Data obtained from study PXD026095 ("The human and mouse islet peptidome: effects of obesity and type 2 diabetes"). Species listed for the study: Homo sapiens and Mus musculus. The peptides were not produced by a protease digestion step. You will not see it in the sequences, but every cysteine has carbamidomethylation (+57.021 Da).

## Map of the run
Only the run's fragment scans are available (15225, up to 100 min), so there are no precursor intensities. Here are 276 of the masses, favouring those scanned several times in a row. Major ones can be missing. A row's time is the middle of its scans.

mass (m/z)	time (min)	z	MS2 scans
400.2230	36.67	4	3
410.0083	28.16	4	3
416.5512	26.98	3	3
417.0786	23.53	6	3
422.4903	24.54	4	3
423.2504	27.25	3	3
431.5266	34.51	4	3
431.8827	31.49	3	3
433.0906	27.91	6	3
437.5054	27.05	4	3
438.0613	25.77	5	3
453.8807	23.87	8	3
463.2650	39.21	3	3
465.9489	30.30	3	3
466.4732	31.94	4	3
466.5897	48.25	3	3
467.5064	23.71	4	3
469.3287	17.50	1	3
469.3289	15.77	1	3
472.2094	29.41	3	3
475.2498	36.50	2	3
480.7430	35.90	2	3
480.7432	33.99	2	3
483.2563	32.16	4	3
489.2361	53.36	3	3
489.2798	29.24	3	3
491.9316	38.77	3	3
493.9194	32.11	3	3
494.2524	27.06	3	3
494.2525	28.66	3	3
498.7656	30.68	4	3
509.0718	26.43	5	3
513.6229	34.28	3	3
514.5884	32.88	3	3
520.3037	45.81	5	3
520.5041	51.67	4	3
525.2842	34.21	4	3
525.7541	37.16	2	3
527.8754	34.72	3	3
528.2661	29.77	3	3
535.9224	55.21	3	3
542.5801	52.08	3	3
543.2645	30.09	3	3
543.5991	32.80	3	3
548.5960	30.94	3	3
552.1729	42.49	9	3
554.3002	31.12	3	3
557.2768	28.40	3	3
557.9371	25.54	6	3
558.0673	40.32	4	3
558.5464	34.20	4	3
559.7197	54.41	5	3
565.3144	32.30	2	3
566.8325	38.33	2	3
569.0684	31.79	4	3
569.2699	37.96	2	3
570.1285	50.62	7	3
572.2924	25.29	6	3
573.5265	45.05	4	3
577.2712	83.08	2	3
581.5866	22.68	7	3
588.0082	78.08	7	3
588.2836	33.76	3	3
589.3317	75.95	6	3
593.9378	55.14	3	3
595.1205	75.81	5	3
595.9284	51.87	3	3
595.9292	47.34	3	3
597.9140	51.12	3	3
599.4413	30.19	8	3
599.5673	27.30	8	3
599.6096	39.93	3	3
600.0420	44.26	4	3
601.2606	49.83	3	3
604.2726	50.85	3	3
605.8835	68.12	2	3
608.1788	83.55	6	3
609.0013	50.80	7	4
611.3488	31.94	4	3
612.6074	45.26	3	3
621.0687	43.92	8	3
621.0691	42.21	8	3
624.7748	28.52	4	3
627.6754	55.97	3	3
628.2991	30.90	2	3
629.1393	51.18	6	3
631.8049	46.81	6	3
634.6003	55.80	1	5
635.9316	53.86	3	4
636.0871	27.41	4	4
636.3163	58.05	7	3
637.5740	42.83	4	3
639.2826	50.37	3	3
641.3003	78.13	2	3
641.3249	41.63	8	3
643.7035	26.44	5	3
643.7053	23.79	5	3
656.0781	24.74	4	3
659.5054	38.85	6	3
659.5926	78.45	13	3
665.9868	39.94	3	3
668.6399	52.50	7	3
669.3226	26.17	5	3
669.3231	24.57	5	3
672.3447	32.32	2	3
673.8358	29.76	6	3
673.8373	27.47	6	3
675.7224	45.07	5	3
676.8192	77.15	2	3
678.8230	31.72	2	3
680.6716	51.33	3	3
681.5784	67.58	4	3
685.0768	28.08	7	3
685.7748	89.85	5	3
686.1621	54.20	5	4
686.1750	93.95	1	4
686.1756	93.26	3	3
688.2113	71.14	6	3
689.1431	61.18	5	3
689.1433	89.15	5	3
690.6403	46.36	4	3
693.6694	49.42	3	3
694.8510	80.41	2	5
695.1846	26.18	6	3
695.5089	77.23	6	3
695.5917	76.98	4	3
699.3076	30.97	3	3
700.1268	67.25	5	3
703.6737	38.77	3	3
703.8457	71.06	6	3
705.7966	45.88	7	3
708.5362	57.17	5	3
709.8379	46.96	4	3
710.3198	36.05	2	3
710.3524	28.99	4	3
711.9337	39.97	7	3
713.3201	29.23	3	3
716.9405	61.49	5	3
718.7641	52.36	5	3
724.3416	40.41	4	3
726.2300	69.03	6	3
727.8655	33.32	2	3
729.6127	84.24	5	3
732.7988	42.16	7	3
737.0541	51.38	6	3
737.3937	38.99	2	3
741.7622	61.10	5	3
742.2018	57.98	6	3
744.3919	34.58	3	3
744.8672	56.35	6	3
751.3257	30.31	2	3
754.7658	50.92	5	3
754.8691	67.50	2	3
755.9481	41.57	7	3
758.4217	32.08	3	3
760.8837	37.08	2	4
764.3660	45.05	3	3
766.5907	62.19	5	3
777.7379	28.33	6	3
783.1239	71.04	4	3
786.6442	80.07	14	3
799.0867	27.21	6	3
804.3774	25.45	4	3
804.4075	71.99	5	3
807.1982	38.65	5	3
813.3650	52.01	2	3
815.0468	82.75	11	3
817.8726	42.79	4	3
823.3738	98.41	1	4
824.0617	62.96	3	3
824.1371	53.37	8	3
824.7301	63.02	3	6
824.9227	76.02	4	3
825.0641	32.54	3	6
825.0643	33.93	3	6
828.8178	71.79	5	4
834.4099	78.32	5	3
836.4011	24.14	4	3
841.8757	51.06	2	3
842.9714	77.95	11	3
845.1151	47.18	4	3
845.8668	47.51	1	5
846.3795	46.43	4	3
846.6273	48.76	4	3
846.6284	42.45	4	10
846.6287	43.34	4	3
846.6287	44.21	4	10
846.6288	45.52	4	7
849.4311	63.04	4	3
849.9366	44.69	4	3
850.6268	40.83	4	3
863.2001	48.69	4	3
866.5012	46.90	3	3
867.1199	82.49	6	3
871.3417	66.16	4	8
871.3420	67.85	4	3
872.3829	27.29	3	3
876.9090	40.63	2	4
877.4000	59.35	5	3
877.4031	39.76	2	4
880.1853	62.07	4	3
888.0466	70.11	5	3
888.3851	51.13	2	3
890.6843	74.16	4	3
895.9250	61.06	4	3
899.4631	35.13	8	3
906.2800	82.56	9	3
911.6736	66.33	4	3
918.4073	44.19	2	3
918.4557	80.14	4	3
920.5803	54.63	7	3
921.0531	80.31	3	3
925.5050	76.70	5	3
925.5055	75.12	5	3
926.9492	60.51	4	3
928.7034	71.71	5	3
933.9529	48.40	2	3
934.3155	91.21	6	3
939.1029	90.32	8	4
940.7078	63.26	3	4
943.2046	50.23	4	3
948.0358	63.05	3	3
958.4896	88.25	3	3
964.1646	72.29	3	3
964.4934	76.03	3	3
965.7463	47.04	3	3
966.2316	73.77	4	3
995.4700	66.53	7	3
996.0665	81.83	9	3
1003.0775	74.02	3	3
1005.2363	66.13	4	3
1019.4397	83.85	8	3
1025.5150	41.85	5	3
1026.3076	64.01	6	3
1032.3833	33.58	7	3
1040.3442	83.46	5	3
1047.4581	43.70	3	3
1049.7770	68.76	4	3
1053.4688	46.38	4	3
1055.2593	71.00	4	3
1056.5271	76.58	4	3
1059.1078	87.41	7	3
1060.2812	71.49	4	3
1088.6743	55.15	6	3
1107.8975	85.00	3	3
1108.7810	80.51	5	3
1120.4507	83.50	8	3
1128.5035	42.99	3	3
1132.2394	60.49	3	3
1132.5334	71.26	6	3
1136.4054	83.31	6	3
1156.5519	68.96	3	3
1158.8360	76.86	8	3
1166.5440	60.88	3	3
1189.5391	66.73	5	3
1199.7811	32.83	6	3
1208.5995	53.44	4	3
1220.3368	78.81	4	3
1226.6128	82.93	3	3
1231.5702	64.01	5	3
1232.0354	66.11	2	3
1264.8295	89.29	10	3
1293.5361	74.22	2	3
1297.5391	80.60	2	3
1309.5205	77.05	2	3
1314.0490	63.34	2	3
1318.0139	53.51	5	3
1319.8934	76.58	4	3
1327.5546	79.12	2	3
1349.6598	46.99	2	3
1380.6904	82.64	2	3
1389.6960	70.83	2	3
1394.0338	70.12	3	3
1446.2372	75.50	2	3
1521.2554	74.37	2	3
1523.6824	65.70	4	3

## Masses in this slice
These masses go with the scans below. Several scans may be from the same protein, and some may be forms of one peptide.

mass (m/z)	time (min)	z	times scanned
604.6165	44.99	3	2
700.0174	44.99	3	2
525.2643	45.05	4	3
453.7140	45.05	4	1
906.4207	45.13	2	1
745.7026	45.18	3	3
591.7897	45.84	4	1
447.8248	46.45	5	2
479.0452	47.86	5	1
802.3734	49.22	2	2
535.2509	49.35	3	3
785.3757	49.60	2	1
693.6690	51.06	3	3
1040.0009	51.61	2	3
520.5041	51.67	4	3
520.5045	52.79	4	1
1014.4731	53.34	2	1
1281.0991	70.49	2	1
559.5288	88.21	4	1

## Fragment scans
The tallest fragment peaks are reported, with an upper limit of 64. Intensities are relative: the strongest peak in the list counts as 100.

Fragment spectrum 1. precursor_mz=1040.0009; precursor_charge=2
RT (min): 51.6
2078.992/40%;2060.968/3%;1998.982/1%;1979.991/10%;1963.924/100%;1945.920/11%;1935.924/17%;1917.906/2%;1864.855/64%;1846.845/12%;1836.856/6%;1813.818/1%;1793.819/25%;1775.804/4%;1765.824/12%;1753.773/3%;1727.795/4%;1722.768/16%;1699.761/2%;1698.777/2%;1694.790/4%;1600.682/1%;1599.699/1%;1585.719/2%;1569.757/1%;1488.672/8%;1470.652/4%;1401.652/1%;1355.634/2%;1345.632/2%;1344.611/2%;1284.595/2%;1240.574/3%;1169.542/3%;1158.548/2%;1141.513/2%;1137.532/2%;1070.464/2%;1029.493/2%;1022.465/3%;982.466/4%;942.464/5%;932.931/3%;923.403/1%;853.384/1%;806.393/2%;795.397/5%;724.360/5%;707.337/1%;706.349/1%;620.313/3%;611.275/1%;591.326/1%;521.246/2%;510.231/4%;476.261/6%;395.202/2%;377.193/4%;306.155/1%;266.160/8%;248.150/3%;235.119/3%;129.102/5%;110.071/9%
Assigned peaks: y6 = 591.326, y11 = 1137.532, y12 +F = 1284.595, y13 +A = 1355.634, y15 +TL = 1569.757, y17 +ED = 1813.818, b2 +HK = 266.160, b3 +E = 395.202, b4 +D = 510.231, b5 +T = 611.275, b6 +L = 724.360, b7 +A = 795.397, b8 +F = 942.464, b9 +S = 1029.493, b10 +E = 1158.548, b11 +W = 1344.611, b12 +G = 1401.652, b13 +S = 1488.672, b14 +P = 1585.719, b15 +H = 1722.768, b16 +A = 1793.819, b17 +A = 1864.855, b17^2 = 932.931, b18 +V = 1963.924, b18^2 = 982.466, b2-H2O = 248.150, b3-H2O = 377.193, b6-H2O = 706.349, b6-NH3 = 707.337, b10-NH3 = 1141.513, b13-H2O = 1470.652, b15-NH3^2 = 853.384, b16-H2O = 1775.804, b17-H2O = 1846.845, b18-H2O = 1945.920, a15 = 1694.790, a16 = 1765.824, a17 = 1836.856, a18 = 1935.924, precursor = 2078.992, int PH = 235.119, int PHA = 306.155, int PHAAV = 476.261, imm. H = 110.071
Rank 1: HKEDTLAFSEWGSPHAAVP [very high]
Source protein: Pancreatic polypeptide prohormone (PPY, P01298, Homo sapiens)

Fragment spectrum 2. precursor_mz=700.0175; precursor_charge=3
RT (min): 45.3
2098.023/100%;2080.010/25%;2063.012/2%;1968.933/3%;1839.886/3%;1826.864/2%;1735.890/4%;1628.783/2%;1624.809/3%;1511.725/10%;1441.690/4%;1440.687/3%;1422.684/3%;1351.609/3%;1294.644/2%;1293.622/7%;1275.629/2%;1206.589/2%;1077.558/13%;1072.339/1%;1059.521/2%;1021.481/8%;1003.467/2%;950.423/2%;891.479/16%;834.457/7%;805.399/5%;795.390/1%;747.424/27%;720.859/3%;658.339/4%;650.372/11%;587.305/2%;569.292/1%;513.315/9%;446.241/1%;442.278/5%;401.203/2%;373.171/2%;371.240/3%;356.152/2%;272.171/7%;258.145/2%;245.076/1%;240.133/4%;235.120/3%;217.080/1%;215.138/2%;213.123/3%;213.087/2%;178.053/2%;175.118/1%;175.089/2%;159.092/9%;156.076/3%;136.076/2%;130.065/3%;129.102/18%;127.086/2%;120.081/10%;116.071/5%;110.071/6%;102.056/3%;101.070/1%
Assigned peaks: y1 +R = 175.118, y2 +P = 272.171, y3 +V = 371.240, y4 +A = 442.278, y5 +A = 513.315, y6 +H = 650.372, y7 +P = 747.424, y8 +S = 834.457, y9 +G = 891.479, y9^2 = 446.241, y10 +W = 1077.558, y11 +E = 1206.589, y12 +S = 1293.622, y13 +F = 1440.687, y13^2 = 720.859, y14 +A = 1511.725, y15 +L = 1624.809, b2 +KE = 258.145, b3 +D = 373.171, b5 +TL = 587.305, b6 +A = 658.339, b7 +F = 805.399, b9 +SE = 1021.481, b12 +WGS = 1351.609, b17 = 1826.864, y12-H2O = 1275.629, y13-H2O = 1422.684, b2-H2O = 240.133, b5-H2O = 569.292, b9-H2O = 1003.467, precursor = 2098.023, int TL = 215.138, int DT = 217.080, int PH = 235.120, int ED = 245.076, int DTLA = 401.203, imm. E = 102.056, imm. H = 110.071, imm. F = 120.081, imm. W = 159.092, y13 M+1 = 1441.690
Rank 1: KEDTLAFSEWGSPHAAVPR [very high]
Source protein: Pancreatic polypeptide prohormone (PPY, P01298, Homo sapiens)

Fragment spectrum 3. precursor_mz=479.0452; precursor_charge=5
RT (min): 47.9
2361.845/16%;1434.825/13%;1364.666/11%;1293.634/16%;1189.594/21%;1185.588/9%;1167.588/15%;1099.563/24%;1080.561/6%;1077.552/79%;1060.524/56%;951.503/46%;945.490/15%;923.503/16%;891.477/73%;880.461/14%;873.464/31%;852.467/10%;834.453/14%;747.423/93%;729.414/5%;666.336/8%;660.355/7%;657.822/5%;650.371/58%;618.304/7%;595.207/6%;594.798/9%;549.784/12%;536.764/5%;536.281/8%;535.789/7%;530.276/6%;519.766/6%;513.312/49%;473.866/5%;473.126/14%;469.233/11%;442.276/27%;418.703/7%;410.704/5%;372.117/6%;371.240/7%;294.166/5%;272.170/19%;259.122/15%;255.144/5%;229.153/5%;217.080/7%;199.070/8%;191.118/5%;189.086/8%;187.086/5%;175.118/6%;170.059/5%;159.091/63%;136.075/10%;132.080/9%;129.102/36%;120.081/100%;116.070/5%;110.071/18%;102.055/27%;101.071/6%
Relative to scan 2, the neutral mass is about 293.16 Da heavier. The peaks in common include that scan's y4, y5, y6, y7, y8, y9, y10 and y12. Moved by the same mass: scan 2's b3 to 666.336 (b5 here), b5 to 880.461 (b7 here), b6 to 951.503 (b8 here).
Assigned peaks: y1 +R = 175.118, y2 +P = 272.170, y3 +V = 371.240, y4 +A = 442.276, y5 +A = 513.312, y6 +H = 650.371, y7 +P = 747.423, y8 +S = 834.453, y9 +G = 891.477, y10 +W = 1077.552, y12 +SE = 1293.634, b2 +RH = 294.166, b5 +KED = 666.336, b7 +TL = 880.461, b8 +A = 951.503, b9^2 +F = 549.784, b10 +S = 1185.588, b11^2 +E = 657.822, b19^2 = 1060.524, y2-NH3 = 255.144, y9-H2O = 873.464, y10-H2O^2 = 530.276, y11-H2O^2 = 594.798, b9-H2O = 1080.561, b10-H2O = 1167.588, a7 = 852.467, a8 = 923.503, int DT-CO = 189.086, int DT-H2O = 199.070, int DT = 217.080, imm. E = 102.055, imm. H = 110.071, imm. F = 120.081, imm. W = 159.091
Rank 1: RHKEDTLAFSEWGSPHAAVPR [very high]
Source protein: Pancreatic polypeptide prohormone (PPY, P01298, Homo sapiens)

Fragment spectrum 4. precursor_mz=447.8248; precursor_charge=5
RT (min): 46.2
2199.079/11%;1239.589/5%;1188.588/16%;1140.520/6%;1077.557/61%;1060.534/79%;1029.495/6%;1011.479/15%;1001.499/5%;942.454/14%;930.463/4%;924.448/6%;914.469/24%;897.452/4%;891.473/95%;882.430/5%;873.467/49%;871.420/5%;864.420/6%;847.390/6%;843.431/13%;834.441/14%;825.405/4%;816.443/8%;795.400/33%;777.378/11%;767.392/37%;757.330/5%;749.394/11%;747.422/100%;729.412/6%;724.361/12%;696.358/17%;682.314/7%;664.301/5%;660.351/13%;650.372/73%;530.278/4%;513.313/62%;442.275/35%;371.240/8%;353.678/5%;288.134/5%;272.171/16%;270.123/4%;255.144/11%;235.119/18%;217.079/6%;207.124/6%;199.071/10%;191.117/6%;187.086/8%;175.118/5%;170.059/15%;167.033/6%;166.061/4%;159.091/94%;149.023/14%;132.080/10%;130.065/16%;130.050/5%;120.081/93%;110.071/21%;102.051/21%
Relative to scan 2, this peptide measures about 137.06 Da heavier. Recurring here: scan 2's y2, y3, y4, y5, y6, y7, y9 and y10. Moved by the same mass: scan 2's b5 to 724.361 (b6 here), b6 to 795.400 (b7 here), b7 to 942.454 (b8 here).
Assigned peaks: y1 +R = 175.118, y2 +P = 272.171, y3 +V = 371.240, y4 +A = 442.275, y5 +A = 513.313, y6 +H = 650.372, y7 +P = 747.422, y9 +GS = 891.473, y10 +W = 1077.557, b6 = 724.361, b7 +A = 795.400, b8 +F = 942.454, b9 +S = 1029.495, y2-NH3 = 255.144, y8-H2O = 816.443, y9-H2O = 873.467, y10-NH3 = 1060.534, y10-H2O^2 = 530.278, y11-H2O = 1188.588, b6-H2O^2 = 353.678, b7-H2O = 777.378, b8-H2O = 924.448, b9-H2O = 1011.479, b10-H2O = 1140.520, b11-NH3^2 = 664.301, a8 = 914.469, a9 = 1001.499, int DT-H2O = 199.071, int PH-CO = 207.124, int DT = 217.079, int PH = 235.119, imm. H = 110.071, imm. F = 120.081, imm. W = 159.091
Rank 1: HKEDTLAFSEWGSPHAAVPR [very high]
Source protein: Pancreatic polypeptide prohormone (PPY, P01298, Homo sapiens)

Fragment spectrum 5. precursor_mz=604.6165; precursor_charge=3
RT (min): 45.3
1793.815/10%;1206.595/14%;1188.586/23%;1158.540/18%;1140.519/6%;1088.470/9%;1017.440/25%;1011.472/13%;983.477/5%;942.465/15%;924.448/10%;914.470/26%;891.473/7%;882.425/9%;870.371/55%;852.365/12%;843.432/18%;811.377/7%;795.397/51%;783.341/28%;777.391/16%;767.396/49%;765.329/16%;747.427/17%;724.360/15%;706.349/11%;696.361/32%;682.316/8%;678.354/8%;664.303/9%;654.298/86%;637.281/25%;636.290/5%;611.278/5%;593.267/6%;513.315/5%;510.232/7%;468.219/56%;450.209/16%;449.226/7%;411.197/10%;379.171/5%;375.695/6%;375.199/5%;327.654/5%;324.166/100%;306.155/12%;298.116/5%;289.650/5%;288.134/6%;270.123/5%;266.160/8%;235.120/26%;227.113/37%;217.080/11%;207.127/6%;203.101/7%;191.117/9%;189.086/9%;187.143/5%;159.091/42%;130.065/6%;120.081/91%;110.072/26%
Against scan 1, this peptide measures about 267.16 Da lighter. Recurring here: scan 1's b2, b4, b5, b6, b7, b8 and b10. Shifted by that mass: that scan's y6 to 324.166 (y3 here), y11 to 870.371 (y8 here), y12 to 1017.440 (y9 here), y13 to 1088.470 (y10 here).
Assigned peaks: y2 +HA = 227.113, y3 +P = 324.166, y4 +S = 411.197, y5 +G = 468.219, y6 +W = 654.298, y6^2 = 327.654, y7 +E = 783.341, y8 +S = 870.371, y9 +F = 1017.440, y10 +A = 1088.470, b2 +HK = 266.160, b4 +ED = 510.232, b5 +T = 611.278, b6 +L = 724.360, b7 +A = 795.397, b8 +F = 942.465, b10 +SE = 1158.540, y3-H2O = 306.155, y5-H2O = 450.209, y6-H2O = 636.290, y7-H2O = 765.329, y8-H2O = 852.365, b5-H2O = 593.267, b6-H2O = 706.349, b7-H2O = 777.391, b8-H2O = 924.448, b10-H2O = 1140.519, b11-NH3^2 = 664.303, a6 = 696.361, a8 = 914.470, int DT-CO = 189.086, int DT = 217.080, int PH = 235.120, int GSPH = 379.171, imm. H = 110.072, imm. F = 120.081, imm. W = 159.091
Rank 1: HKEDTLAFSEWGSPHA [very high]
Source protein: Pancreatic polypeptide prohormone (PPY, P01298, Homo sapiens)

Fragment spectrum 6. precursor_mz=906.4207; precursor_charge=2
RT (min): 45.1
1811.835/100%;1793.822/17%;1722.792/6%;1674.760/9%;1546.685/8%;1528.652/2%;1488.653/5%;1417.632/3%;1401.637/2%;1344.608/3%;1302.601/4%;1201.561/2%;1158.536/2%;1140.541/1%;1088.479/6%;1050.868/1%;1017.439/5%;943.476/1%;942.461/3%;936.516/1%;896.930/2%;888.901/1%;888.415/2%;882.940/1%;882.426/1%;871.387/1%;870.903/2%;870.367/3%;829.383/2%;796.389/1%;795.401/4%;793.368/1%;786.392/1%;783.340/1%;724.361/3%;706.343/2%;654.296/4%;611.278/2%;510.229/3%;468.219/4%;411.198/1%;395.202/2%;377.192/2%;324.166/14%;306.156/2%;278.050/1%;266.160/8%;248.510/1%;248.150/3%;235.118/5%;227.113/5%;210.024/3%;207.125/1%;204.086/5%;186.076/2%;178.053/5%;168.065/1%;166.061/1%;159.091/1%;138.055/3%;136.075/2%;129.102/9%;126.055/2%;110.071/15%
Same neutral mass as scan 5, in a different charge state and at about the same time. The peaks in common include scan 5's y3, y4, y5, y6, y7, y8, y9 and y10.
Assigned peaks: y2 +HA = 227.113, y3 +P = 324.166, y4 +S = 411.198, y5 +G = 468.219, y6 +W = 654.296, y7 +E = 783.340, y8 +S = 870.367, y9 +F = 1017.439, y10 +A = 1088.479, y11 +L = 1201.561, y12 +T = 1302.601, y13 +D = 1417.632, y14 +E = 1546.685, y15 +K = 1674.760, b2 +HK = 266.160, b3 +E = 395.202, b4 +D = 510.229, b5 +T = 611.278, b6 +L = 724.361, b7 +A = 795.401, b8 +F = 942.461, b10 +SE = 1158.536, b11 +W = 1344.608, b12 +G = 1401.637, b13 +S = 1488.653, b14^2 +P = 793.368, b15 +H = 1722.792, y3-H2O = 306.156, y14-H2O = 1528.652, y15-NH3^2 = 829.383, b2-H2O = 248.150, b3-H2O = 377.192, b6-H2O = 706.343, b10-H2O = 1140.541, precursor = 1811.835, int PH-CO = 207.125, int PH = 235.118, imm. H = 110.071, imm. W = 159.091
Rank 1: HKEDTLAFSEWGSPHA [very high]
Source protein: Pancreatic polypeptide prohormone (PPY, P01298, Homo sapiens)

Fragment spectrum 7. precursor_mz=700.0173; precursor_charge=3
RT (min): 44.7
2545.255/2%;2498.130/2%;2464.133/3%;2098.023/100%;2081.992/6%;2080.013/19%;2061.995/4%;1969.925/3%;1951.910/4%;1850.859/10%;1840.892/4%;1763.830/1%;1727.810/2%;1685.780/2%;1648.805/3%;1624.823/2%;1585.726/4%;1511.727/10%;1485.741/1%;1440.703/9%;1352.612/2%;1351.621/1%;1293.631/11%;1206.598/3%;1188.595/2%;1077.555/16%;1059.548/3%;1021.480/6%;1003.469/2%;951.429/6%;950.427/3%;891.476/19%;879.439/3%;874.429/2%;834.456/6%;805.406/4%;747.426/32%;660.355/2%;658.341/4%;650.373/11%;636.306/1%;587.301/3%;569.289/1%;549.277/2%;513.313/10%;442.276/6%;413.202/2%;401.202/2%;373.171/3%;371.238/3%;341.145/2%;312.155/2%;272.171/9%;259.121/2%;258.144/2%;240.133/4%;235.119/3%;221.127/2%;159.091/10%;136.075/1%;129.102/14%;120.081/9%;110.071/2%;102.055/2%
Same precursor as scan 2. The peaks in common include that scan's y8, y9, y10, y11, y12, y13, y14 and y15.
Assigned peaks: y2 +PR = 272.171, y3 +V = 371.238, y4 +A = 442.276, y5 +A = 513.313, y6 +H = 650.373, y7 +P = 747.426, y8 +S = 834.456, y9 +G = 891.476, y10 +W = 1077.555, y11 +E = 1206.598, y12 +S = 1293.631, y13 +F = 1440.703, y14 +A = 1511.727, y15 +L = 1624.823, y17 +DT = 1840.892, y18 +E = 1969.925, b2 +KE = 258.144, b3 +D = 373.171, b5 +TL = 587.301, b6 +A = 658.341, b7 +F = 805.406, b9 +SE = 1021.480, b12 +WGS = 1351.621, b14 +PH = 1585.726, b16 +AA = 1727.810, y10-H2O = 1059.548, y11-H2O = 1188.595, y18-H2O = 1951.910, b2-H2O = 240.133, b5-H2O = 569.289, b8-H2O = 874.429, b9-H2O = 1003.469, precursor = 2098.023, int PH = 235.119, int DTLA = 401.202, imm. E = 102.055, imm. H = 110.071, imm. F = 120.081, imm. W = 159.091
Rank 1: KEDTLAFSEWGSPHAAVPR [very high]
Source protein: Pancreatic polypeptide prohormone (PPY, P01298, Homo sapiens)

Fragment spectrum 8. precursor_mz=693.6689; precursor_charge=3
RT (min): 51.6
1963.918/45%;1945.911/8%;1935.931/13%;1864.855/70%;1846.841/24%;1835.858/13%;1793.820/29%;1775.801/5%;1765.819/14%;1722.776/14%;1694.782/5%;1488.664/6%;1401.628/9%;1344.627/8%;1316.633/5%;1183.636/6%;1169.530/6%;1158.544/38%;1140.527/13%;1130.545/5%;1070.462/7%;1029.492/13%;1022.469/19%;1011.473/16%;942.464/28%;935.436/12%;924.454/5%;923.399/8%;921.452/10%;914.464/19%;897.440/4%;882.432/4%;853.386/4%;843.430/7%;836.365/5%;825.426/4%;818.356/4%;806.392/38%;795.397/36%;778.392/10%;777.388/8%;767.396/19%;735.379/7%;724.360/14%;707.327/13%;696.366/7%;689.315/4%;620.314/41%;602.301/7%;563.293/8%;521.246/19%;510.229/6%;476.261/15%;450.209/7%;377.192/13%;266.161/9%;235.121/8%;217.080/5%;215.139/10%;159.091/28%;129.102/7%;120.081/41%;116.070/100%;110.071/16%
Same neutral mass as scan 1, at another charge and at about the same time. Shared peaks include that scan's b10, b11, b12, b13, b15, b16, b17 and b18.
Assigned peaks: y1 +P = 116.070, y2 +V = 215.139, y8 = 735.379, y9 +W = 921.452, b2 +HK = 266.161, b4 +ED = 510.229, b6 +TL = 724.360, b7 +A = 795.397, b8 +F = 942.464, b9 +S = 1029.492, b10 +E = 1158.544, b11 +W = 1344.627, b12 +G = 1401.628, b13 +S = 1488.664, b15 +PH = 1722.776, b16 +A = 1793.820, b17 +A = 1864.855, b18 +V = 1963.918, b3-H2O = 377.192, b6-NH3 = 707.327, b7-H2O = 777.388, b8-H2O = 924.454, b9-H2O = 1011.473, b10-H2O = 1140.527, b15-NH3^2 = 853.386, b16-H2O = 1775.801, b17-H2O = 1846.841, b18-H2O = 1945.911, a6 = 696.366, a8 = 914.464, a10 = 1130.545, a15 = 1694.782, a16 = 1765.819, a18 = 1935.931, int DT = 217.080, int PHAAV = 476.261, imm. H = 110.071, imm. F = 120.081, imm. W = 159.091
Rank 1: HKEDTLAFSEWGSPHAAVP [very high]
Source protein: Pancreatic polypeptide prohormone (PPY, P01298, Homo sapiens)

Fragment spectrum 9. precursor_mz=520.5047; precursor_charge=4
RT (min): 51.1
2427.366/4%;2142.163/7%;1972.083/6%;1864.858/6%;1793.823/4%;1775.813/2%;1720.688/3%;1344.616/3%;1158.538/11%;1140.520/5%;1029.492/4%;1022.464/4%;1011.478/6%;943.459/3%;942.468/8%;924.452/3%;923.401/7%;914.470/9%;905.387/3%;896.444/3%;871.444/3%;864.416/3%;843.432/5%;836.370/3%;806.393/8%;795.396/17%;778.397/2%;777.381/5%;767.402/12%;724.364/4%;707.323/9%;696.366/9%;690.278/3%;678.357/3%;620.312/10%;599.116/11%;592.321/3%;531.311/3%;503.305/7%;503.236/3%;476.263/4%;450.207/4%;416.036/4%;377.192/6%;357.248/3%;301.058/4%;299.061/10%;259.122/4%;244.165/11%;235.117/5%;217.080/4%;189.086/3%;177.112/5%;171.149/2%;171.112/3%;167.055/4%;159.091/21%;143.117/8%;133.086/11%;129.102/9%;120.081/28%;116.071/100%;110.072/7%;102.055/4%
The same neutral mass as scan 1, at another charge and at about the same time. Recurring here: that scan's b6, b7, b8, b9, b10, b11, b16 and b17.
Assigned peaks: y1 +P = 116.071, y7 = 678.357, b6 = 724.364, b7 +A = 795.396, b8 +F = 942.468, b9 +S = 1029.492, b10 +E = 1158.538, b11 +W = 1344.616, b16 = 1793.823, b17 +A = 1864.858, b3-H2O = 377.192, b7-H2O = 777.381, b8-H2O = 924.452, b9-H2O = 1011.478, b10-H2O = 1140.520, b16-H2O = 1775.813, a6 = 696.366, a7 = 767.402, a8 = 914.470, int AV-CO = 143.117, int AV = 171.112, int DT-CO = 189.086, int DT = 217.080, int PH = 235.117, int PHAAV = 476.263, imm. E = 102.055, imm. H = 110.072, imm. F = 120.081, imm. W = 159.091
Rank 1: HKEDTLAFSEWGSPHAAVP [very high]
Source protein: Pancreatic polypeptide prohormone (PPY, P01298, Homo sapiens)

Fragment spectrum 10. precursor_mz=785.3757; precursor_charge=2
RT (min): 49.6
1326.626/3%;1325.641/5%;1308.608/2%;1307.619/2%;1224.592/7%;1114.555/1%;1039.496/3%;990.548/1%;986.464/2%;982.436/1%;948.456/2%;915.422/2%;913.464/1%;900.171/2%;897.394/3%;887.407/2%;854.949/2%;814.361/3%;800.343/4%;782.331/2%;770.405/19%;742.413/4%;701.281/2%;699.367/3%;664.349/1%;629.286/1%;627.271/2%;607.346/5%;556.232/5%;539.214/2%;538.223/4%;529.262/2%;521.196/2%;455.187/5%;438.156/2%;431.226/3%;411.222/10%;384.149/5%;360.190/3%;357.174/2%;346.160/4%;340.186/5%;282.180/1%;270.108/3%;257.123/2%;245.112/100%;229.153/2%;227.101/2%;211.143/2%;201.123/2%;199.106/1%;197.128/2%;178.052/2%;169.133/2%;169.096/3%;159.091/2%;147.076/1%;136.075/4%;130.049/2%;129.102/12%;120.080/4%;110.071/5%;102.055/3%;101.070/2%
Assigned peaks: y2 +PE = 245.112, y3 +T = 346.160, y8 = 800.343, b2 +AP = 169.096, b3 +L = 282.180, b4 +E = 411.222, b6 +PV = 607.346, b7 +Y = 770.405, b10 +PGD = 1039.496, b12 +NA = 1224.592, b13 +T = 1325.641, y1-H2O = 130.049, y2-H2O = 227.101, y8-H2O = 782.331, b13-H2O = 1307.619, b13-NH3 = 1308.608, a7 = 742.413, int PV-CO = 169.133, int PV = 197.128, int TP = 199.106, int PL = 211.143, int PGD = 270.108, int PLE = 340.186, int PVY = 360.190, int PGDN = 384.149, int PGDNA = 455.187, int PGDNAT = 556.232, int PVYPGD = 629.286, int PLEPVY = 699.367, imm. E = 102.055, imm. Y = 136.075
Rank 1: APLEPVYPGDNATPE [very high]
Source protein: Pancreatic polypeptide prohormone (PPY, P01298, Homo sapiens)

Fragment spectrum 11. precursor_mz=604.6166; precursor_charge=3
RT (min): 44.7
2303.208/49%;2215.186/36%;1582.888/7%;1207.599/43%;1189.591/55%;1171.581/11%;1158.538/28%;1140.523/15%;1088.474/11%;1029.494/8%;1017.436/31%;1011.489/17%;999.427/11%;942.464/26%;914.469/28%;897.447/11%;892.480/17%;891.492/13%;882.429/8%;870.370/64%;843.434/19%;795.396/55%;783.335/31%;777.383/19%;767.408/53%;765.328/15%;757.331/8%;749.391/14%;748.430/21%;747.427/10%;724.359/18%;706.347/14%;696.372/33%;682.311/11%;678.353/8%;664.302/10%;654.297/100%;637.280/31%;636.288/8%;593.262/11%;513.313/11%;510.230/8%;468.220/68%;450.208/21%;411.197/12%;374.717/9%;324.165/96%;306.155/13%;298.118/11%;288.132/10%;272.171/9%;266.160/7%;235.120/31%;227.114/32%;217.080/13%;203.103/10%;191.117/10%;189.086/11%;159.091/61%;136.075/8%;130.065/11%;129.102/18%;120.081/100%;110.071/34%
Same precursor as scan 5. The peaks in common include that scan's y3, y4, y5, y6, y7, y8, y9 and y10.
Assigned peaks: y2 +HA = 227.114, y3 +P = 324.165, y4 +S = 411.197, y5 +G = 468.220, y6 +W = 654.297, y7 +E = 783.335, y8 +S = 870.370, y9 +F = 1017.436, y10 +A = 1088.474, b2 +HK = 266.160, b4 +ED = 510.230, b6 +TL = 724.359, b7 +A = 795.396, b8 +F = 942.464, b9 +S = 1029.494, b10 +E = 1158.538, y3-H2O = 306.155, y5-H2O = 450.208, y6-H2O = 636.288, y7-H2O = 765.328, y9-H2O = 999.427, b5-H2O = 593.262, b6-H2O = 706.347, b7-H2O = 777.383, b9-H2O = 1011.489, b10-H2O = 1140.523, b11-NH3^2 = 664.302, a8 = 914.469, int DT-CO = 189.086, int DT = 217.080, int PH = 235.120, imm. H = 110.071, imm. F = 120.081, imm. W = 159.091
Rank 1: HKEDTLAFSEWGSPHA [very high]
Source protein: Pancreatic polypeptide prohormone (PPY, P01298, Homo sapiens)

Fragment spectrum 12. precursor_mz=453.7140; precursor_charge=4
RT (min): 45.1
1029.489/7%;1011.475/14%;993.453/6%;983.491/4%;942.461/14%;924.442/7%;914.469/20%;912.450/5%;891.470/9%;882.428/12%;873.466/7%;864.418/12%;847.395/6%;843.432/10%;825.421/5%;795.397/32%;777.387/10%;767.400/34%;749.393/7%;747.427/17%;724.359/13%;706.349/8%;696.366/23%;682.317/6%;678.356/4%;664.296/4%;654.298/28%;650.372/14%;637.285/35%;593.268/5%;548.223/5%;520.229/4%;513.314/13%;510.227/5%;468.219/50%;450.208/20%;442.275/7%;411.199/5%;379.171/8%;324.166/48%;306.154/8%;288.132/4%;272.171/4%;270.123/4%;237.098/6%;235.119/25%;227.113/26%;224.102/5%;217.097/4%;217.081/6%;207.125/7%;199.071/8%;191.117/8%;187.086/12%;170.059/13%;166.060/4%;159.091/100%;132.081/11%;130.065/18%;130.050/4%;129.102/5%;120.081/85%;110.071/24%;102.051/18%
The same neutral mass as scan 6, at another charge and at about the same time. Shared peaks include that scan's b6, b7, b8, y2, y3, y4, y5 and y6.
Assigned peaks: y2 +HA = 227.113, y3 +P = 324.166, y4 +S = 411.199, y5 +G = 468.219, y6 +W = 654.298, b4 = 510.227, b6 +TL = 724.359, b7 +A = 795.397, b8 +F = 942.461, b9 +S = 1029.489, y3-H2O = 306.154, y5-H2O = 450.208, b5-H2O = 593.268, b6-H2O = 706.349, b7-H2O = 777.387, b8-H2O = 924.442, b9-H2O = 1011.475, b11-NH3^2 = 664.296, a6 = 696.366, a7 = 767.400, a8 = 914.469, int DT-H2O = 199.071, int PH-CO = 207.125, int DT = 217.081, int PH = 235.119, int GSPH = 379.171, imm. H = 110.071, imm. F = 120.081, imm. W = 159.091
Rank 1: HKEDTLAFSEWGSPHA [very high]
Source protein: Pancreatic polypeptide prohormone (PPY, P01298, Homo sapiens)

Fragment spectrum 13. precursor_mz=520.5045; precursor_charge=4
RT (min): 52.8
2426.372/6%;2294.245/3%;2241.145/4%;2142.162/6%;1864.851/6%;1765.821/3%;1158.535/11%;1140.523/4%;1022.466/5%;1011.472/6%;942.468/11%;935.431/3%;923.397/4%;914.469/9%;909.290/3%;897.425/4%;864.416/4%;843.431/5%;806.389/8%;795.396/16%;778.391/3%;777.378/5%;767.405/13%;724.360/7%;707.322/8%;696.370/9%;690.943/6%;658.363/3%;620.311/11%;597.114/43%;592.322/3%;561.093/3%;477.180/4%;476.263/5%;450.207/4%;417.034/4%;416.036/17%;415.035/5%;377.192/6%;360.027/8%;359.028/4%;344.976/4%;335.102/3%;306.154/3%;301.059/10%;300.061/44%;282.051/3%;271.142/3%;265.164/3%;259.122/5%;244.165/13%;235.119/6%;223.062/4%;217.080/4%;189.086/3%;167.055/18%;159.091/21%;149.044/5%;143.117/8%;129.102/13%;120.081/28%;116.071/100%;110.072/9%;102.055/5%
The same precursor as scan 9, but 2 min later. Recurring here: scan 9's b6, b7, b8, b10, b17 and y1.
Assigned peaks: y1 +P = 116.071, b6 = 724.360, b7 +A = 795.396, b8 +F = 942.468, b10 +SE = 1158.535, b16^2 = 897.425, b17 +A = 1864.851, b3-H2O = 377.192, b7-H2O = 777.378, b9-H2O = 1011.472, b10-H2O = 1140.523, a6 = 696.370, a7 = 767.405, a8 = 914.469, int PHA = 306.154, int PHAAV = 476.263, imm. E = 102.055, imm. H = 110.072, imm. F = 120.081, imm. W = 159.091
Rank 1: HKEDTLAFSEWGSPHAAVP [high]
Source protein: Pancreatic polypeptide prohormone (PPY, P01298, Homo sapiens)

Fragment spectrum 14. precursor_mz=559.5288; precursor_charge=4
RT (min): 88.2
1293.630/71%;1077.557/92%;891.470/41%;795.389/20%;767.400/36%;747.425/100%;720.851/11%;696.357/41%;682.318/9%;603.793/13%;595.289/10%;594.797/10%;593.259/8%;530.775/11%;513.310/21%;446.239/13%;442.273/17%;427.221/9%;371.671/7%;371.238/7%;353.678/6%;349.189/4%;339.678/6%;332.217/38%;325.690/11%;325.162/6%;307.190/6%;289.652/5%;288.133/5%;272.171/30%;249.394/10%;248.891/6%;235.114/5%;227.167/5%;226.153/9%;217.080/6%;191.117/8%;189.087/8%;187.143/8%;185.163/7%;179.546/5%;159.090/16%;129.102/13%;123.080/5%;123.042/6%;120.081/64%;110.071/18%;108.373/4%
The same neutral mass as scan 4, in a different charge state, but 42 min later. The peaks in common include that scan's b7, y2, y3, y4, y5, y7, y9 and y10.
Assigned peaks: y2 +PR = 272.171, y3 +V = 371.238, y4 +A = 442.273, y5 +A = 513.310, y6^2 +H = 325.690, y7 +P = 747.425, y9 +GS = 891.470, y9^2 = 446.239, y10 +W = 1077.557, y11^2 +E = 603.793, y12 +S = 1293.630, y13^2 +F = 720.851, b7 = 795.389, y10-NH3^2 = 530.775, y11-H2O^2 = 594.797, y11-NH3^2 = 595.289, b5-H2O = 593.259, b6-H2O^2 = 353.678, a7 = 767.400, int DT-CO = 189.087, int DT = 217.080, imm. H = 110.071, imm. F = 120.081, imm. W = 159.090
Rank 1: HKEDTLAFSEWGSPHAAVPR [very high]
Source protein: Pancreatic polypeptide prohormone (PPY, P01298, Homo sapiens)

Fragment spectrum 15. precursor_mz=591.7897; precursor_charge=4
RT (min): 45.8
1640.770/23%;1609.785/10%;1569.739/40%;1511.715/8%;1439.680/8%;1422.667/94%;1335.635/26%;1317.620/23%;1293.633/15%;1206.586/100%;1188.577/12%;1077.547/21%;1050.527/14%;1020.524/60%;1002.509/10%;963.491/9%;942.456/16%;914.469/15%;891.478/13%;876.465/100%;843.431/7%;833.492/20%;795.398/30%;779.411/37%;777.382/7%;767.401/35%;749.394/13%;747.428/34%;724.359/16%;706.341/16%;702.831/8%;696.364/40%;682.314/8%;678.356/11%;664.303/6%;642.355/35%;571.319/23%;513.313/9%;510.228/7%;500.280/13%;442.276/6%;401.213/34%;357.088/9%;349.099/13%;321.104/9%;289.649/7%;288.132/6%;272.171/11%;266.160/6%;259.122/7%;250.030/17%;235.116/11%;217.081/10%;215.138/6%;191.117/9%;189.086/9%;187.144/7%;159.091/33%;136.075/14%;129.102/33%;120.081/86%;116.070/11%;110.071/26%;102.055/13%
Relative to scan 4, the neutral mass is about 129.04 Da heavier. Shared peaks include scan 4's b6, b7 and b8. Shifted by that mass: that scan's y2 to 401.213 (y3 here), y3 to 500.280 (y4 here), y4 to 571.319 (y5 here), y5 to 642.355 (y6 here), y6 to 779.411 (y7 here).
Assigned peaks: y3 +PRE = 401.213, y4 +V = 500.280, y5 +A = 571.319, y6 +A = 642.355, y7 +H = 779.411, y8 +P = 876.465, y9 +S = 963.491, y10 +G = 1020.524, y11 +W = 1206.586, y12 +E = 1335.635, y13 +S = 1422.667, y14 +F = 1569.739, y15 +A = 1640.770, b2 +HK = 266.160, b4 +ED = 510.228, b6 +TL = 724.359, b7 +A = 795.398, b8 +F = 942.456, y10-H2O = 1002.509, y11-H2O = 1188.577, y12-H2O = 1317.620, y13-H2O^2 = 702.831, b6-H2O = 706.341, b7-H2O = 777.382, b11-NH3^2 = 664.303, a6 = 696.364, a7 = 767.401, a8 = 914.469, int TL-CO = 187.144, int DT-CO = 189.086, int TL = 215.138, int DT = 217.081, int PH = 235.116, imm. E = 102.055, imm. H = 110.071, imm. F = 120.081, imm. W = 159.091
Rank 1: HKEDTLAFSEWGSPHAAVPRE [very high]
Source protein: Pancreatic polypeptide prohormone (PPY, P01298, Homo sapiens)

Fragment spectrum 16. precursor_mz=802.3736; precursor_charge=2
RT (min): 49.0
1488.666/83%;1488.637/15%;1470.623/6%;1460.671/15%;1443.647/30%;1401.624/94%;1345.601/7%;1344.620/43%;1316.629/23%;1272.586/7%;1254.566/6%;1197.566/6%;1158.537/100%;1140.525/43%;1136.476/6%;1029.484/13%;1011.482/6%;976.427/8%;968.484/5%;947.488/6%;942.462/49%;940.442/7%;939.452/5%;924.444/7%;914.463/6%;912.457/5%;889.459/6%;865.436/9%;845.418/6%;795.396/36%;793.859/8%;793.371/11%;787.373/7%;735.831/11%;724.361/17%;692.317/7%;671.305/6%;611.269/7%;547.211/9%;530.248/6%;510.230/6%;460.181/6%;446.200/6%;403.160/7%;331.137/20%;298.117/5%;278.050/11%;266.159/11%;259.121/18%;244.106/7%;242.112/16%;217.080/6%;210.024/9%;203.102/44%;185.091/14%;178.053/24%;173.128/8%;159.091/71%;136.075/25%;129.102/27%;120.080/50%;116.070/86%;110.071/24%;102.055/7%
Relative to scan 6, this peptide measures about 208.09 Da lighter. The peaks in common include that scan's b5, b6, b7, b8, b10, b11, b12 and b13. Moved by the same mass: that scan's y3 to 116.070 (y1 here), y4 to 203.102 (y2 here), y6 to 446.200 (y4 here).
Assigned peaks: y1 +P = 116.070, y2 +S = 203.102, y4 +WG = 446.200, b2 +HK = 266.159, b4 +ED = 510.230, b5 +T = 611.269, b6 +L = 724.361, b7 +A = 795.396, b8 +F = 942.462, b9 +S = 1029.484, b10 +E = 1158.537, b11 +W = 1344.620, b12 +G = 1401.624, b13 +S = 1488.666, y2-H2O = 185.091, y3-H2O = 242.112, b8-H2O = 924.444, b9-H2O = 1011.482, b10-H2O = 1140.525, b12-H2O^2 = 692.317, b13-H2O^2 = 735.831, a8 = 914.463, a13 = 1460.671, precursor-H2O^2 = 793.371, precursor-NH3^2 = 793.859, int DT = 217.080, int WG = 244.106, int WGS = 331.137, int SEW = 403.160, int SEWG = 460.181, imm. E = 102.055, imm. H = 110.071, imm. F = 120.080, imm. W = 159.091
Rank 1: HKEDTLAFSEWGSP [very high]
Source protein: Pancreatic polypeptide prohormone (PPY, P01298, Homo sapiens)

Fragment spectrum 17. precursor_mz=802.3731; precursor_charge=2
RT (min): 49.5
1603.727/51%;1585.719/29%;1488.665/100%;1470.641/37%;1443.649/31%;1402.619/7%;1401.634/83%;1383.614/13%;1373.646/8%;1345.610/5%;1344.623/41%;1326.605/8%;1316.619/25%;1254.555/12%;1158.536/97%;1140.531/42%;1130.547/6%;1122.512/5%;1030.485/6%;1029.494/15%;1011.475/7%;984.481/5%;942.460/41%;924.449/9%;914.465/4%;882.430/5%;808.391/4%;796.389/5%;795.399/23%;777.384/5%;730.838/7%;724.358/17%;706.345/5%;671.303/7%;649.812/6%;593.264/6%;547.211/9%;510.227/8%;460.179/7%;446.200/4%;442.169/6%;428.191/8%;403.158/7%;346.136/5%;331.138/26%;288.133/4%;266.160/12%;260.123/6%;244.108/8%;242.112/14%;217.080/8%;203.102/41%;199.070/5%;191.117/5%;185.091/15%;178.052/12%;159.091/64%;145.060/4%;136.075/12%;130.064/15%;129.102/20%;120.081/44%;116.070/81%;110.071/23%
The same precursor as scan 16. The peaks in common include that scan's b9, b10, b11, b12, b13, y1, y2 and y4.
Assigned peaks: y1 +P = 116.070, y2 +S = 203.102, y3 +G = 260.123, y4 +W = 446.200, b2 +HK = 266.160, b4 +ED = 510.227, b6 +TL = 724.358, b7 +A = 795.399, b8 +F = 942.460, b9 +S = 1029.494, b10 +E = 1158.536, b11 +W = 1344.623, b12 +G = 1401.634, b13 +S = 1488.665, y2-H2O = 185.091, y3-H2O = 242.112, y4-H2O = 428.191, b5-H2O = 593.264, b6-H2O = 706.345, b7-H2O = 777.384, b8-H2O = 924.449, b9-H2O = 1011.475, b10-H2O = 1140.531, b11-H2O = 1326.605, b12-H2O = 1383.614, a8 = 914.465, a10 = 1130.547, a11 = 1316.619, a12 = 1373.646, precursor = 1603.727, int GS = 145.060, int DT-H2O = 199.070, int DT = 217.080, int WG = 244.108, int WGS = 331.138, int SEW = 403.158, int SEWG = 460.179, imm. H = 110.071, imm. F = 120.081, imm. W = 159.091
Rank 1: HKEDTLAFSEWGSP [very high]
Source protein: Pancreatic polypeptide prohormone (PPY, P01298, Homo sapiens)

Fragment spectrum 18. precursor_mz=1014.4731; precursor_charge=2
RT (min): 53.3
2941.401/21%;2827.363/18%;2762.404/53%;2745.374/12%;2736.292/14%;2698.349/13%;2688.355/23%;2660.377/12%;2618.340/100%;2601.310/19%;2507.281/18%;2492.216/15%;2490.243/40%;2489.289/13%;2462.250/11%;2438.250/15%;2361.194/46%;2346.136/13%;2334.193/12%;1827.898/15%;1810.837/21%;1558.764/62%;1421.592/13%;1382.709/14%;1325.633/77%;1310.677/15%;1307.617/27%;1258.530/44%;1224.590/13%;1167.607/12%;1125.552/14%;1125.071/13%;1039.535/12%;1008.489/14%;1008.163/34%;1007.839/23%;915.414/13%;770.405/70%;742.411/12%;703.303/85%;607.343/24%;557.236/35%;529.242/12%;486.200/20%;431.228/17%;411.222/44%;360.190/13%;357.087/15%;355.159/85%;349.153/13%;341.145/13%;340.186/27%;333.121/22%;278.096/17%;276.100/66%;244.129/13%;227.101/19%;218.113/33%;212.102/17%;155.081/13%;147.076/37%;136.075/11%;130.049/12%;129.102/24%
Compared with scan 10, this peptide measures about 458.19 Da heavier. Shared peaks include that scan's b4, b6, b7, b12 and b13. Moved by the same mass: scan 10's y2 to 703.303 (y6 here), y8 to 1258.530 (y12 here).
Assigned peaks: y1 +Q = 147.076, y2 +A = 218.113, y3 +M = 349.153, y6 +PEQ = 703.303, y12 = 1258.530, y13 +Y = 1421.592, b4 = 411.222, b6 +PV = 607.343, b7 +Y = 770.405, b12 = 1224.590, b13 +T = 1325.633, b17 = 1810.837, y1-NH3 = 130.049, b13-H2O = 1307.617, a7 = 742.411, int PLE = 340.186, int PEQ = 355.159, int PVY = 360.190, int PEQM = 486.200, int PEQMA = 557.236, imm. Y = 136.075
Rank 1: APLEPVYPGDNATPEQMAQ [high]
Source protein: Pancreatic polypeptide prohormone (PPY, P01298, Homo sapiens)

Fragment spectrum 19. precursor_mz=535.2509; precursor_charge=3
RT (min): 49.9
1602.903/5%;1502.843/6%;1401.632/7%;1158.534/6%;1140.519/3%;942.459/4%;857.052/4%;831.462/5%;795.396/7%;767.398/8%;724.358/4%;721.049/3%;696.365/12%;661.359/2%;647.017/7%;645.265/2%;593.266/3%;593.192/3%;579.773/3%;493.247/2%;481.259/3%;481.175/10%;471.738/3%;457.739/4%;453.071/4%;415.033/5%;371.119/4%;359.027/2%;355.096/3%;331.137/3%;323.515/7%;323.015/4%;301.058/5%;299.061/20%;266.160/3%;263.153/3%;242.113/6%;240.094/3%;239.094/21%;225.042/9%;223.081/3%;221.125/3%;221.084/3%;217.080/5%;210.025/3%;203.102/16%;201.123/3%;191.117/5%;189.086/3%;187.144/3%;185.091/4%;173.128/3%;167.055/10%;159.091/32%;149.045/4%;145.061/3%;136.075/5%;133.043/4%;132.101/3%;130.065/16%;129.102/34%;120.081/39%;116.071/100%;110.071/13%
Same neutral mass as scan 17, at another charge and at about the same time. The peaks in common include scan 17's b2, b6, b7, b8, b10, b12, y1 and y2.
Assigned peaks: y1 +P = 116.071, y2 +S = 203.102, b2 +HK = 266.160, b6 = 724.358, b7 +A = 795.396, b8 +F = 942.459, b8^2 = 471.738, b10 +SE = 1158.534, b10^2 = 579.773, b12 +WG = 1401.632, y2-H2O = 185.091, y3-H2O = 242.113, b5-H2O = 593.266, b10-H2O = 1140.519, a6 = 696.365, a7 = 767.398, int GS = 145.061, int DT-CO = 189.086, int DT = 217.080, int WGS = 331.137, imm. H = 110.071, imm. F = 120.081, imm. W = 159.091
Rank 1: HKEDTLAFSEWGSP [very high]
Source protein: Pancreatic polypeptide prohormone (PPY, P01298, Homo sapiens)

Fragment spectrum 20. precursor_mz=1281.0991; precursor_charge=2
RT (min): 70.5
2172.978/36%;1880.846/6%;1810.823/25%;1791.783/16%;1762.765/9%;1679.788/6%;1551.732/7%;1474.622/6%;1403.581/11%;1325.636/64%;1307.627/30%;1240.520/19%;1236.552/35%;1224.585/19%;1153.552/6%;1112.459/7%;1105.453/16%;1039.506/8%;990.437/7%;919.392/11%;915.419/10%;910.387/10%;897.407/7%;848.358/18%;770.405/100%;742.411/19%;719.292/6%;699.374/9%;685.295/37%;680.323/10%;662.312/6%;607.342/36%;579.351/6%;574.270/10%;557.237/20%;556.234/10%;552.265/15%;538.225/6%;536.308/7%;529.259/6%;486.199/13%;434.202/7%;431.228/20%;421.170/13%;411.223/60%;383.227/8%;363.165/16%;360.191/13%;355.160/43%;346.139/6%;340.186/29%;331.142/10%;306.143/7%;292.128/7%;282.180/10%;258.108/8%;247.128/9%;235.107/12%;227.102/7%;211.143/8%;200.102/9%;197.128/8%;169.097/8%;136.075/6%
Relative to scan 18, this peptide measures about 533.25 Da heavier. Shared peaks include that scan's b4, b6, b7, b12, b13 and b17. Moved by the same mass: scan 18's y1 to 680.323 (y6 here), y6 to 1236.552 (y11 here), y12 to 1791.783 (y17 here).
Assigned peaks: y2 +DL = 247.128, y5 +YAA = 552.265, y6 +Q = 680.323, y11 = 1236.552, y17 = 1791.783, b2 +AP = 169.097, b3 +L = 282.180, b4 +E = 411.223, b6 +PV = 607.342, b7 +Y = 770.405, b10 +PGD = 1039.506, b11 +N = 1153.552, b12 +A = 1224.585, b13 +T = 1325.636, b15 +PE = 1551.732, b16 +Q = 1679.788, b17 +M = 1810.823, b20 +AQY = 2172.978, y6-H2O = 662.312, b13-H2O = 1307.627, a4 = 383.227, a6 = 579.351, a7 = 742.411, int PV = 197.128, int AQ = 200.102, int PL = 211.143, int EP = 227.102, int YA = 235.107, int EQ = 258.108, int QY = 292.128, int YAA = 306.143, int QMA = 331.142, int PLE = 340.186, int PEQ = 355.160, int PVY = 360.191, int AQY = 363.165, int YAAD = 421.170, int AQYA = 434.202, int PEQM = 486.199, int PLEPV = 536.308, int PGDNAT = 556.234, int PEQMA = 557.237, int PEQMAQ = 685.295, int PLEPVY = 699.374, imm. Y = 136.075
Rank 1: APLEPVYPGDNATPEQMAQYAADL [very high]
Source protein: Pancreatic polypeptide prohormone (PPY, P01298, Homo sapiens)

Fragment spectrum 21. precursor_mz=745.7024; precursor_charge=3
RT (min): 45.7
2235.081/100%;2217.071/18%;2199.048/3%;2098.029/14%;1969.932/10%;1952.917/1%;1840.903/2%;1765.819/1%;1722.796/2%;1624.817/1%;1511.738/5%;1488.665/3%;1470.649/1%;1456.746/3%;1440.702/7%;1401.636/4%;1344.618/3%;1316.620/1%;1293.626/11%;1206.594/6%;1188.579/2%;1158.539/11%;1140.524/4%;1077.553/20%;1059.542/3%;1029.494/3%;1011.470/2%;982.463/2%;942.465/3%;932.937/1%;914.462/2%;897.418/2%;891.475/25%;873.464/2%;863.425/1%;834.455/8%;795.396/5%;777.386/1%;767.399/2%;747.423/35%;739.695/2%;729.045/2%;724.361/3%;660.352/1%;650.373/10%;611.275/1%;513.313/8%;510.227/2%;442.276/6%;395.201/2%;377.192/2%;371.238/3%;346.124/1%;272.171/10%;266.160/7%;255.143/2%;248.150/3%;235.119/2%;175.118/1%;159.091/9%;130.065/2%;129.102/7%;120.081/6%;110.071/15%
The same neutral mass as scan 14, at another charge, but 42 min earlier. Shared peaks include scan 14's y2, y3, y4, y5, y7, y9, y10 and y12.
Assigned peaks: y1 +R = 175.118, y2 +P = 272.171, y3 +V = 371.238, y4 +A = 442.276, y5 +A = 513.313, y6 +H = 650.373, y7 +P = 747.423, y8 +S = 834.455, y9 +G = 891.475, y10 +W = 1077.553, y11 +E = 1206.594, y12 +S = 1293.626, y13 +F = 1440.702, y14 +A = 1511.738, y15 +L = 1624.817, y17 +DT = 1840.903, y18 +E = 1969.932, y19 +K = 2098.029, b2 +HK = 266.160, b3 +E = 395.201, b4 +D = 510.227, b5 +T = 611.275, b6 +L = 724.361, b7 +A = 795.396, b8 +F = 942.465, b9 +S = 1029.494, b10 +E = 1158.539, b11 +W = 1344.618, b12 +G = 1401.636, b13 +S = 1488.665, b15 +PH = 1722.796, b16^2 +A = 897.418, b17^2 +A = 932.937, b18^2 +V = 982.463, y2-NH3 = 255.143, y9-H2O = 873.464, y10-H2O = 1059.542, y11-H2O = 1188.579, y18-NH3 = 1952.917, b2-H2O = 248.150, b3-H2O = 377.192, b7-H2O = 777.386, b10-H2O = 1140.524, b13-H2O = 1470.649, a7 = 767.399, a11 = 1316.620, precursor-H2O^3 = 739.695, precursor = 2235.081, int PH = 235.119, int EDT = 346.124, imm. H = 110.071, imm. F = 120.081, imm. W = 159.091
Rank 1: HKEDTLAFSEWGSPHAAVPR [very high]
Source protein: Pancreatic polypeptide prohormone (PPY, P01298, Homo sapiens)

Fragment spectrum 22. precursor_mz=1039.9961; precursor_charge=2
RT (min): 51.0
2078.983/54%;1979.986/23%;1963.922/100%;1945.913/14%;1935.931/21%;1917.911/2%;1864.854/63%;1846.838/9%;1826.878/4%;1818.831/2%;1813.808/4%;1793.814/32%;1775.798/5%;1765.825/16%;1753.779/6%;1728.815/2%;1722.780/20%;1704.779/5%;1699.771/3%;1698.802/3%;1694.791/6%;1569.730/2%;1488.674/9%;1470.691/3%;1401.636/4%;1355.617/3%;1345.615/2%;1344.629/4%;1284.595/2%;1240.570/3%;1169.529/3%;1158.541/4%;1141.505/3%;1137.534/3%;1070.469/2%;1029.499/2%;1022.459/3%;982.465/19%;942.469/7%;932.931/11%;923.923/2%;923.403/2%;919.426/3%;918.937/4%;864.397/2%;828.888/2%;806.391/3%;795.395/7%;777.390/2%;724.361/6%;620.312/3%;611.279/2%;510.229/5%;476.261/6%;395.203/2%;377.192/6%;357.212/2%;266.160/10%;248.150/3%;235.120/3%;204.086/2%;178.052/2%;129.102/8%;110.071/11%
The same neutral mass as scan 8, at another charge. The peaks in common include that scan's b10, b11, b12, b13, b15, b16, b17 and b18.
Assigned peaks: y4 = 357.212, y11 = 1137.534, y12 +F = 1284.595, y13 +A = 1355.617, b2 +HK = 266.160, b3 +E = 395.203, b4 +D = 510.229, b5 +T = 611.279, b6 +L = 724.361, b7 +A = 795.395, b8 +F = 942.469, b9 +S = 1029.499, b10 +E = 1158.541, b11 +W = 1344.629, b12 +G = 1401.636, b13 +S = 1488.674, b15 +PH = 1722.780, b16 +A = 1793.814, b17 +A = 1864.854, b17^2 = 932.931, b18 +V = 1963.922, b18^2 = 982.465, b2-H2O = 248.150, b3-H2O = 377.192, b7-H2O = 777.390, b10-NH3 = 1141.505, b15-H2O = 1704.779, b16-H2O = 1775.798, b17-H2O = 1846.838, b17-H2O^2 = 923.923, b18-H2O = 1945.913, a15 = 1694.791, a16 = 1765.825, a18 = 1935.931, precursor = 2078.983, int PH = 235.120, int PHAAV = 476.261, imm. H = 110.071
Rank 1: HKEDTLAFSEWGSPHAAVP [very high]
Source protein: Pancreatic polypeptide prohormone (PPY, P01298, Homo sapiens)

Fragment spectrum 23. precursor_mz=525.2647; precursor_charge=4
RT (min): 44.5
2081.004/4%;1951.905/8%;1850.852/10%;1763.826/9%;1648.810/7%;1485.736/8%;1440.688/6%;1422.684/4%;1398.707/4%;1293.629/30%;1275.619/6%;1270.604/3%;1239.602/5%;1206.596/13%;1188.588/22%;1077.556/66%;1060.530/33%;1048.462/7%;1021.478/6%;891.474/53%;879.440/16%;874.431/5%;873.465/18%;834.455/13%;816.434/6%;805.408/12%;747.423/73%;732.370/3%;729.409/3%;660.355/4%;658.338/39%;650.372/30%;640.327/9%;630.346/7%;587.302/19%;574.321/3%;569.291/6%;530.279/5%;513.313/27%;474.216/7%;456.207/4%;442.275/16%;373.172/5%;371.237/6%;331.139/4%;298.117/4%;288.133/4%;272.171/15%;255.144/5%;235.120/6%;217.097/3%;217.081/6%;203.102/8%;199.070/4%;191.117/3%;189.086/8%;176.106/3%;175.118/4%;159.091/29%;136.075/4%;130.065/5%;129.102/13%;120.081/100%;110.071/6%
The same neutral mass as scan 7, in a different charge state and at about the same time. Shared peaks include scan 7's y6, y7, y8, y9, y10, y11, y12 and y13.
Assigned peaks: y1 +R = 175.118, y2 +P = 272.171, y3 +V = 371.237, y4 +A = 442.275, y5 +A = 513.313, y6 +H = 650.372, y7 +P = 747.423, y8 +S = 834.455, y9 +G = 891.474, y10 +W = 1077.556, y11 +E = 1206.596, y12 +S = 1293.629, y13 +F = 1440.688, b3 +KED = 373.172, b4 +T = 474.216, b5 +L = 587.302, b6 +A = 658.338, b7 +F = 805.408, b9 +SE = 1021.478, y2-NH3 = 255.144, y9-H2O = 873.465, y10-NH3 = 1060.530, y10-H2O^2 = 530.279, y11-H2O = 1188.588, y12-H2O = 1275.619, y13-H2O = 1422.684, y18-H2O = 1951.905, b4-H2O = 456.207, b5-H2O = 569.291, b6-H2O = 640.327, b8-H2O = 874.431, a6 = 630.346, int DT-CO = 189.086, int DT-H2O = 199.070, int DT = 217.081, int PH = 235.120, int WGS = 331.139, imm. H = 110.071, imm. F = 120.081, imm. W = 159.091
Rank 1: KEDTLAFSEWGSPHAAVPR [very high]
Source protein: Pancreatic polypeptide prohormone (PPY, P01298, Homo sapiens)

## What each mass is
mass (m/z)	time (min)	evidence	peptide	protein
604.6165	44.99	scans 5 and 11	HKEDTLAFSEWGSPHA	PPY
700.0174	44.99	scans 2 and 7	KEDTLAFSEWGSPHAAVPR	PPY
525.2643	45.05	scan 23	KEDTLAFSEWGSPHAAVPR	PPY
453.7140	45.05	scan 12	HKEDTLAFSEWGSPHA	PPY
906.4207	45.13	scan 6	HKEDTLAFSEWGSPHA	PPY
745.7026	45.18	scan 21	HKEDTLAFSEWGSPHAAVPR	PPY
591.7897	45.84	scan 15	HKEDTLAFSEWGSPHAAVPRE	PPY
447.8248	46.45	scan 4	HKEDTLAFSEWGSPHAAVPR	PPY
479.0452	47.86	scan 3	RHKEDTLAFSEWGSPHAAVPR	PPY
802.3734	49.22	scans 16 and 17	HKEDTLAFSEWGSP	PPY
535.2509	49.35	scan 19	HKEDTLAFSEWGSP	PPY
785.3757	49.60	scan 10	APLEPVYPGDNATPE	PPY
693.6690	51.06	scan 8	HKEDTLAFSEWGSPHAAVP	PPY
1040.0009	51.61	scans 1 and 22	HKEDTLAFSEWGSPHAAVP	PPY
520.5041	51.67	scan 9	HKEDTLAFSEWGSPHAAVP	PPY
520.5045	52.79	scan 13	HKEDTLAFSEWGSPHAAVP	PPY
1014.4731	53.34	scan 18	APLEPVYPGDNATPEQMAQ	PPY
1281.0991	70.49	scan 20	APLEPVYPGDNATPEQMAQYAADL	PPY
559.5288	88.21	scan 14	HKEDTLAFSEWGSPHAAVPR	PPY

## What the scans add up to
- Scans 1, 2, 3, 4, 5, 6, 7, 8, 9, 10, 11, 12, 13, 14, 15, 16, 17, 18, 19, 20, 21, 22 and 23: 10 peptides of Pancreatic polypeptide prohormone (PPY, P01298, Homo sapiens). These scans cover residues 30-53 and 68-89 of its 95 residues.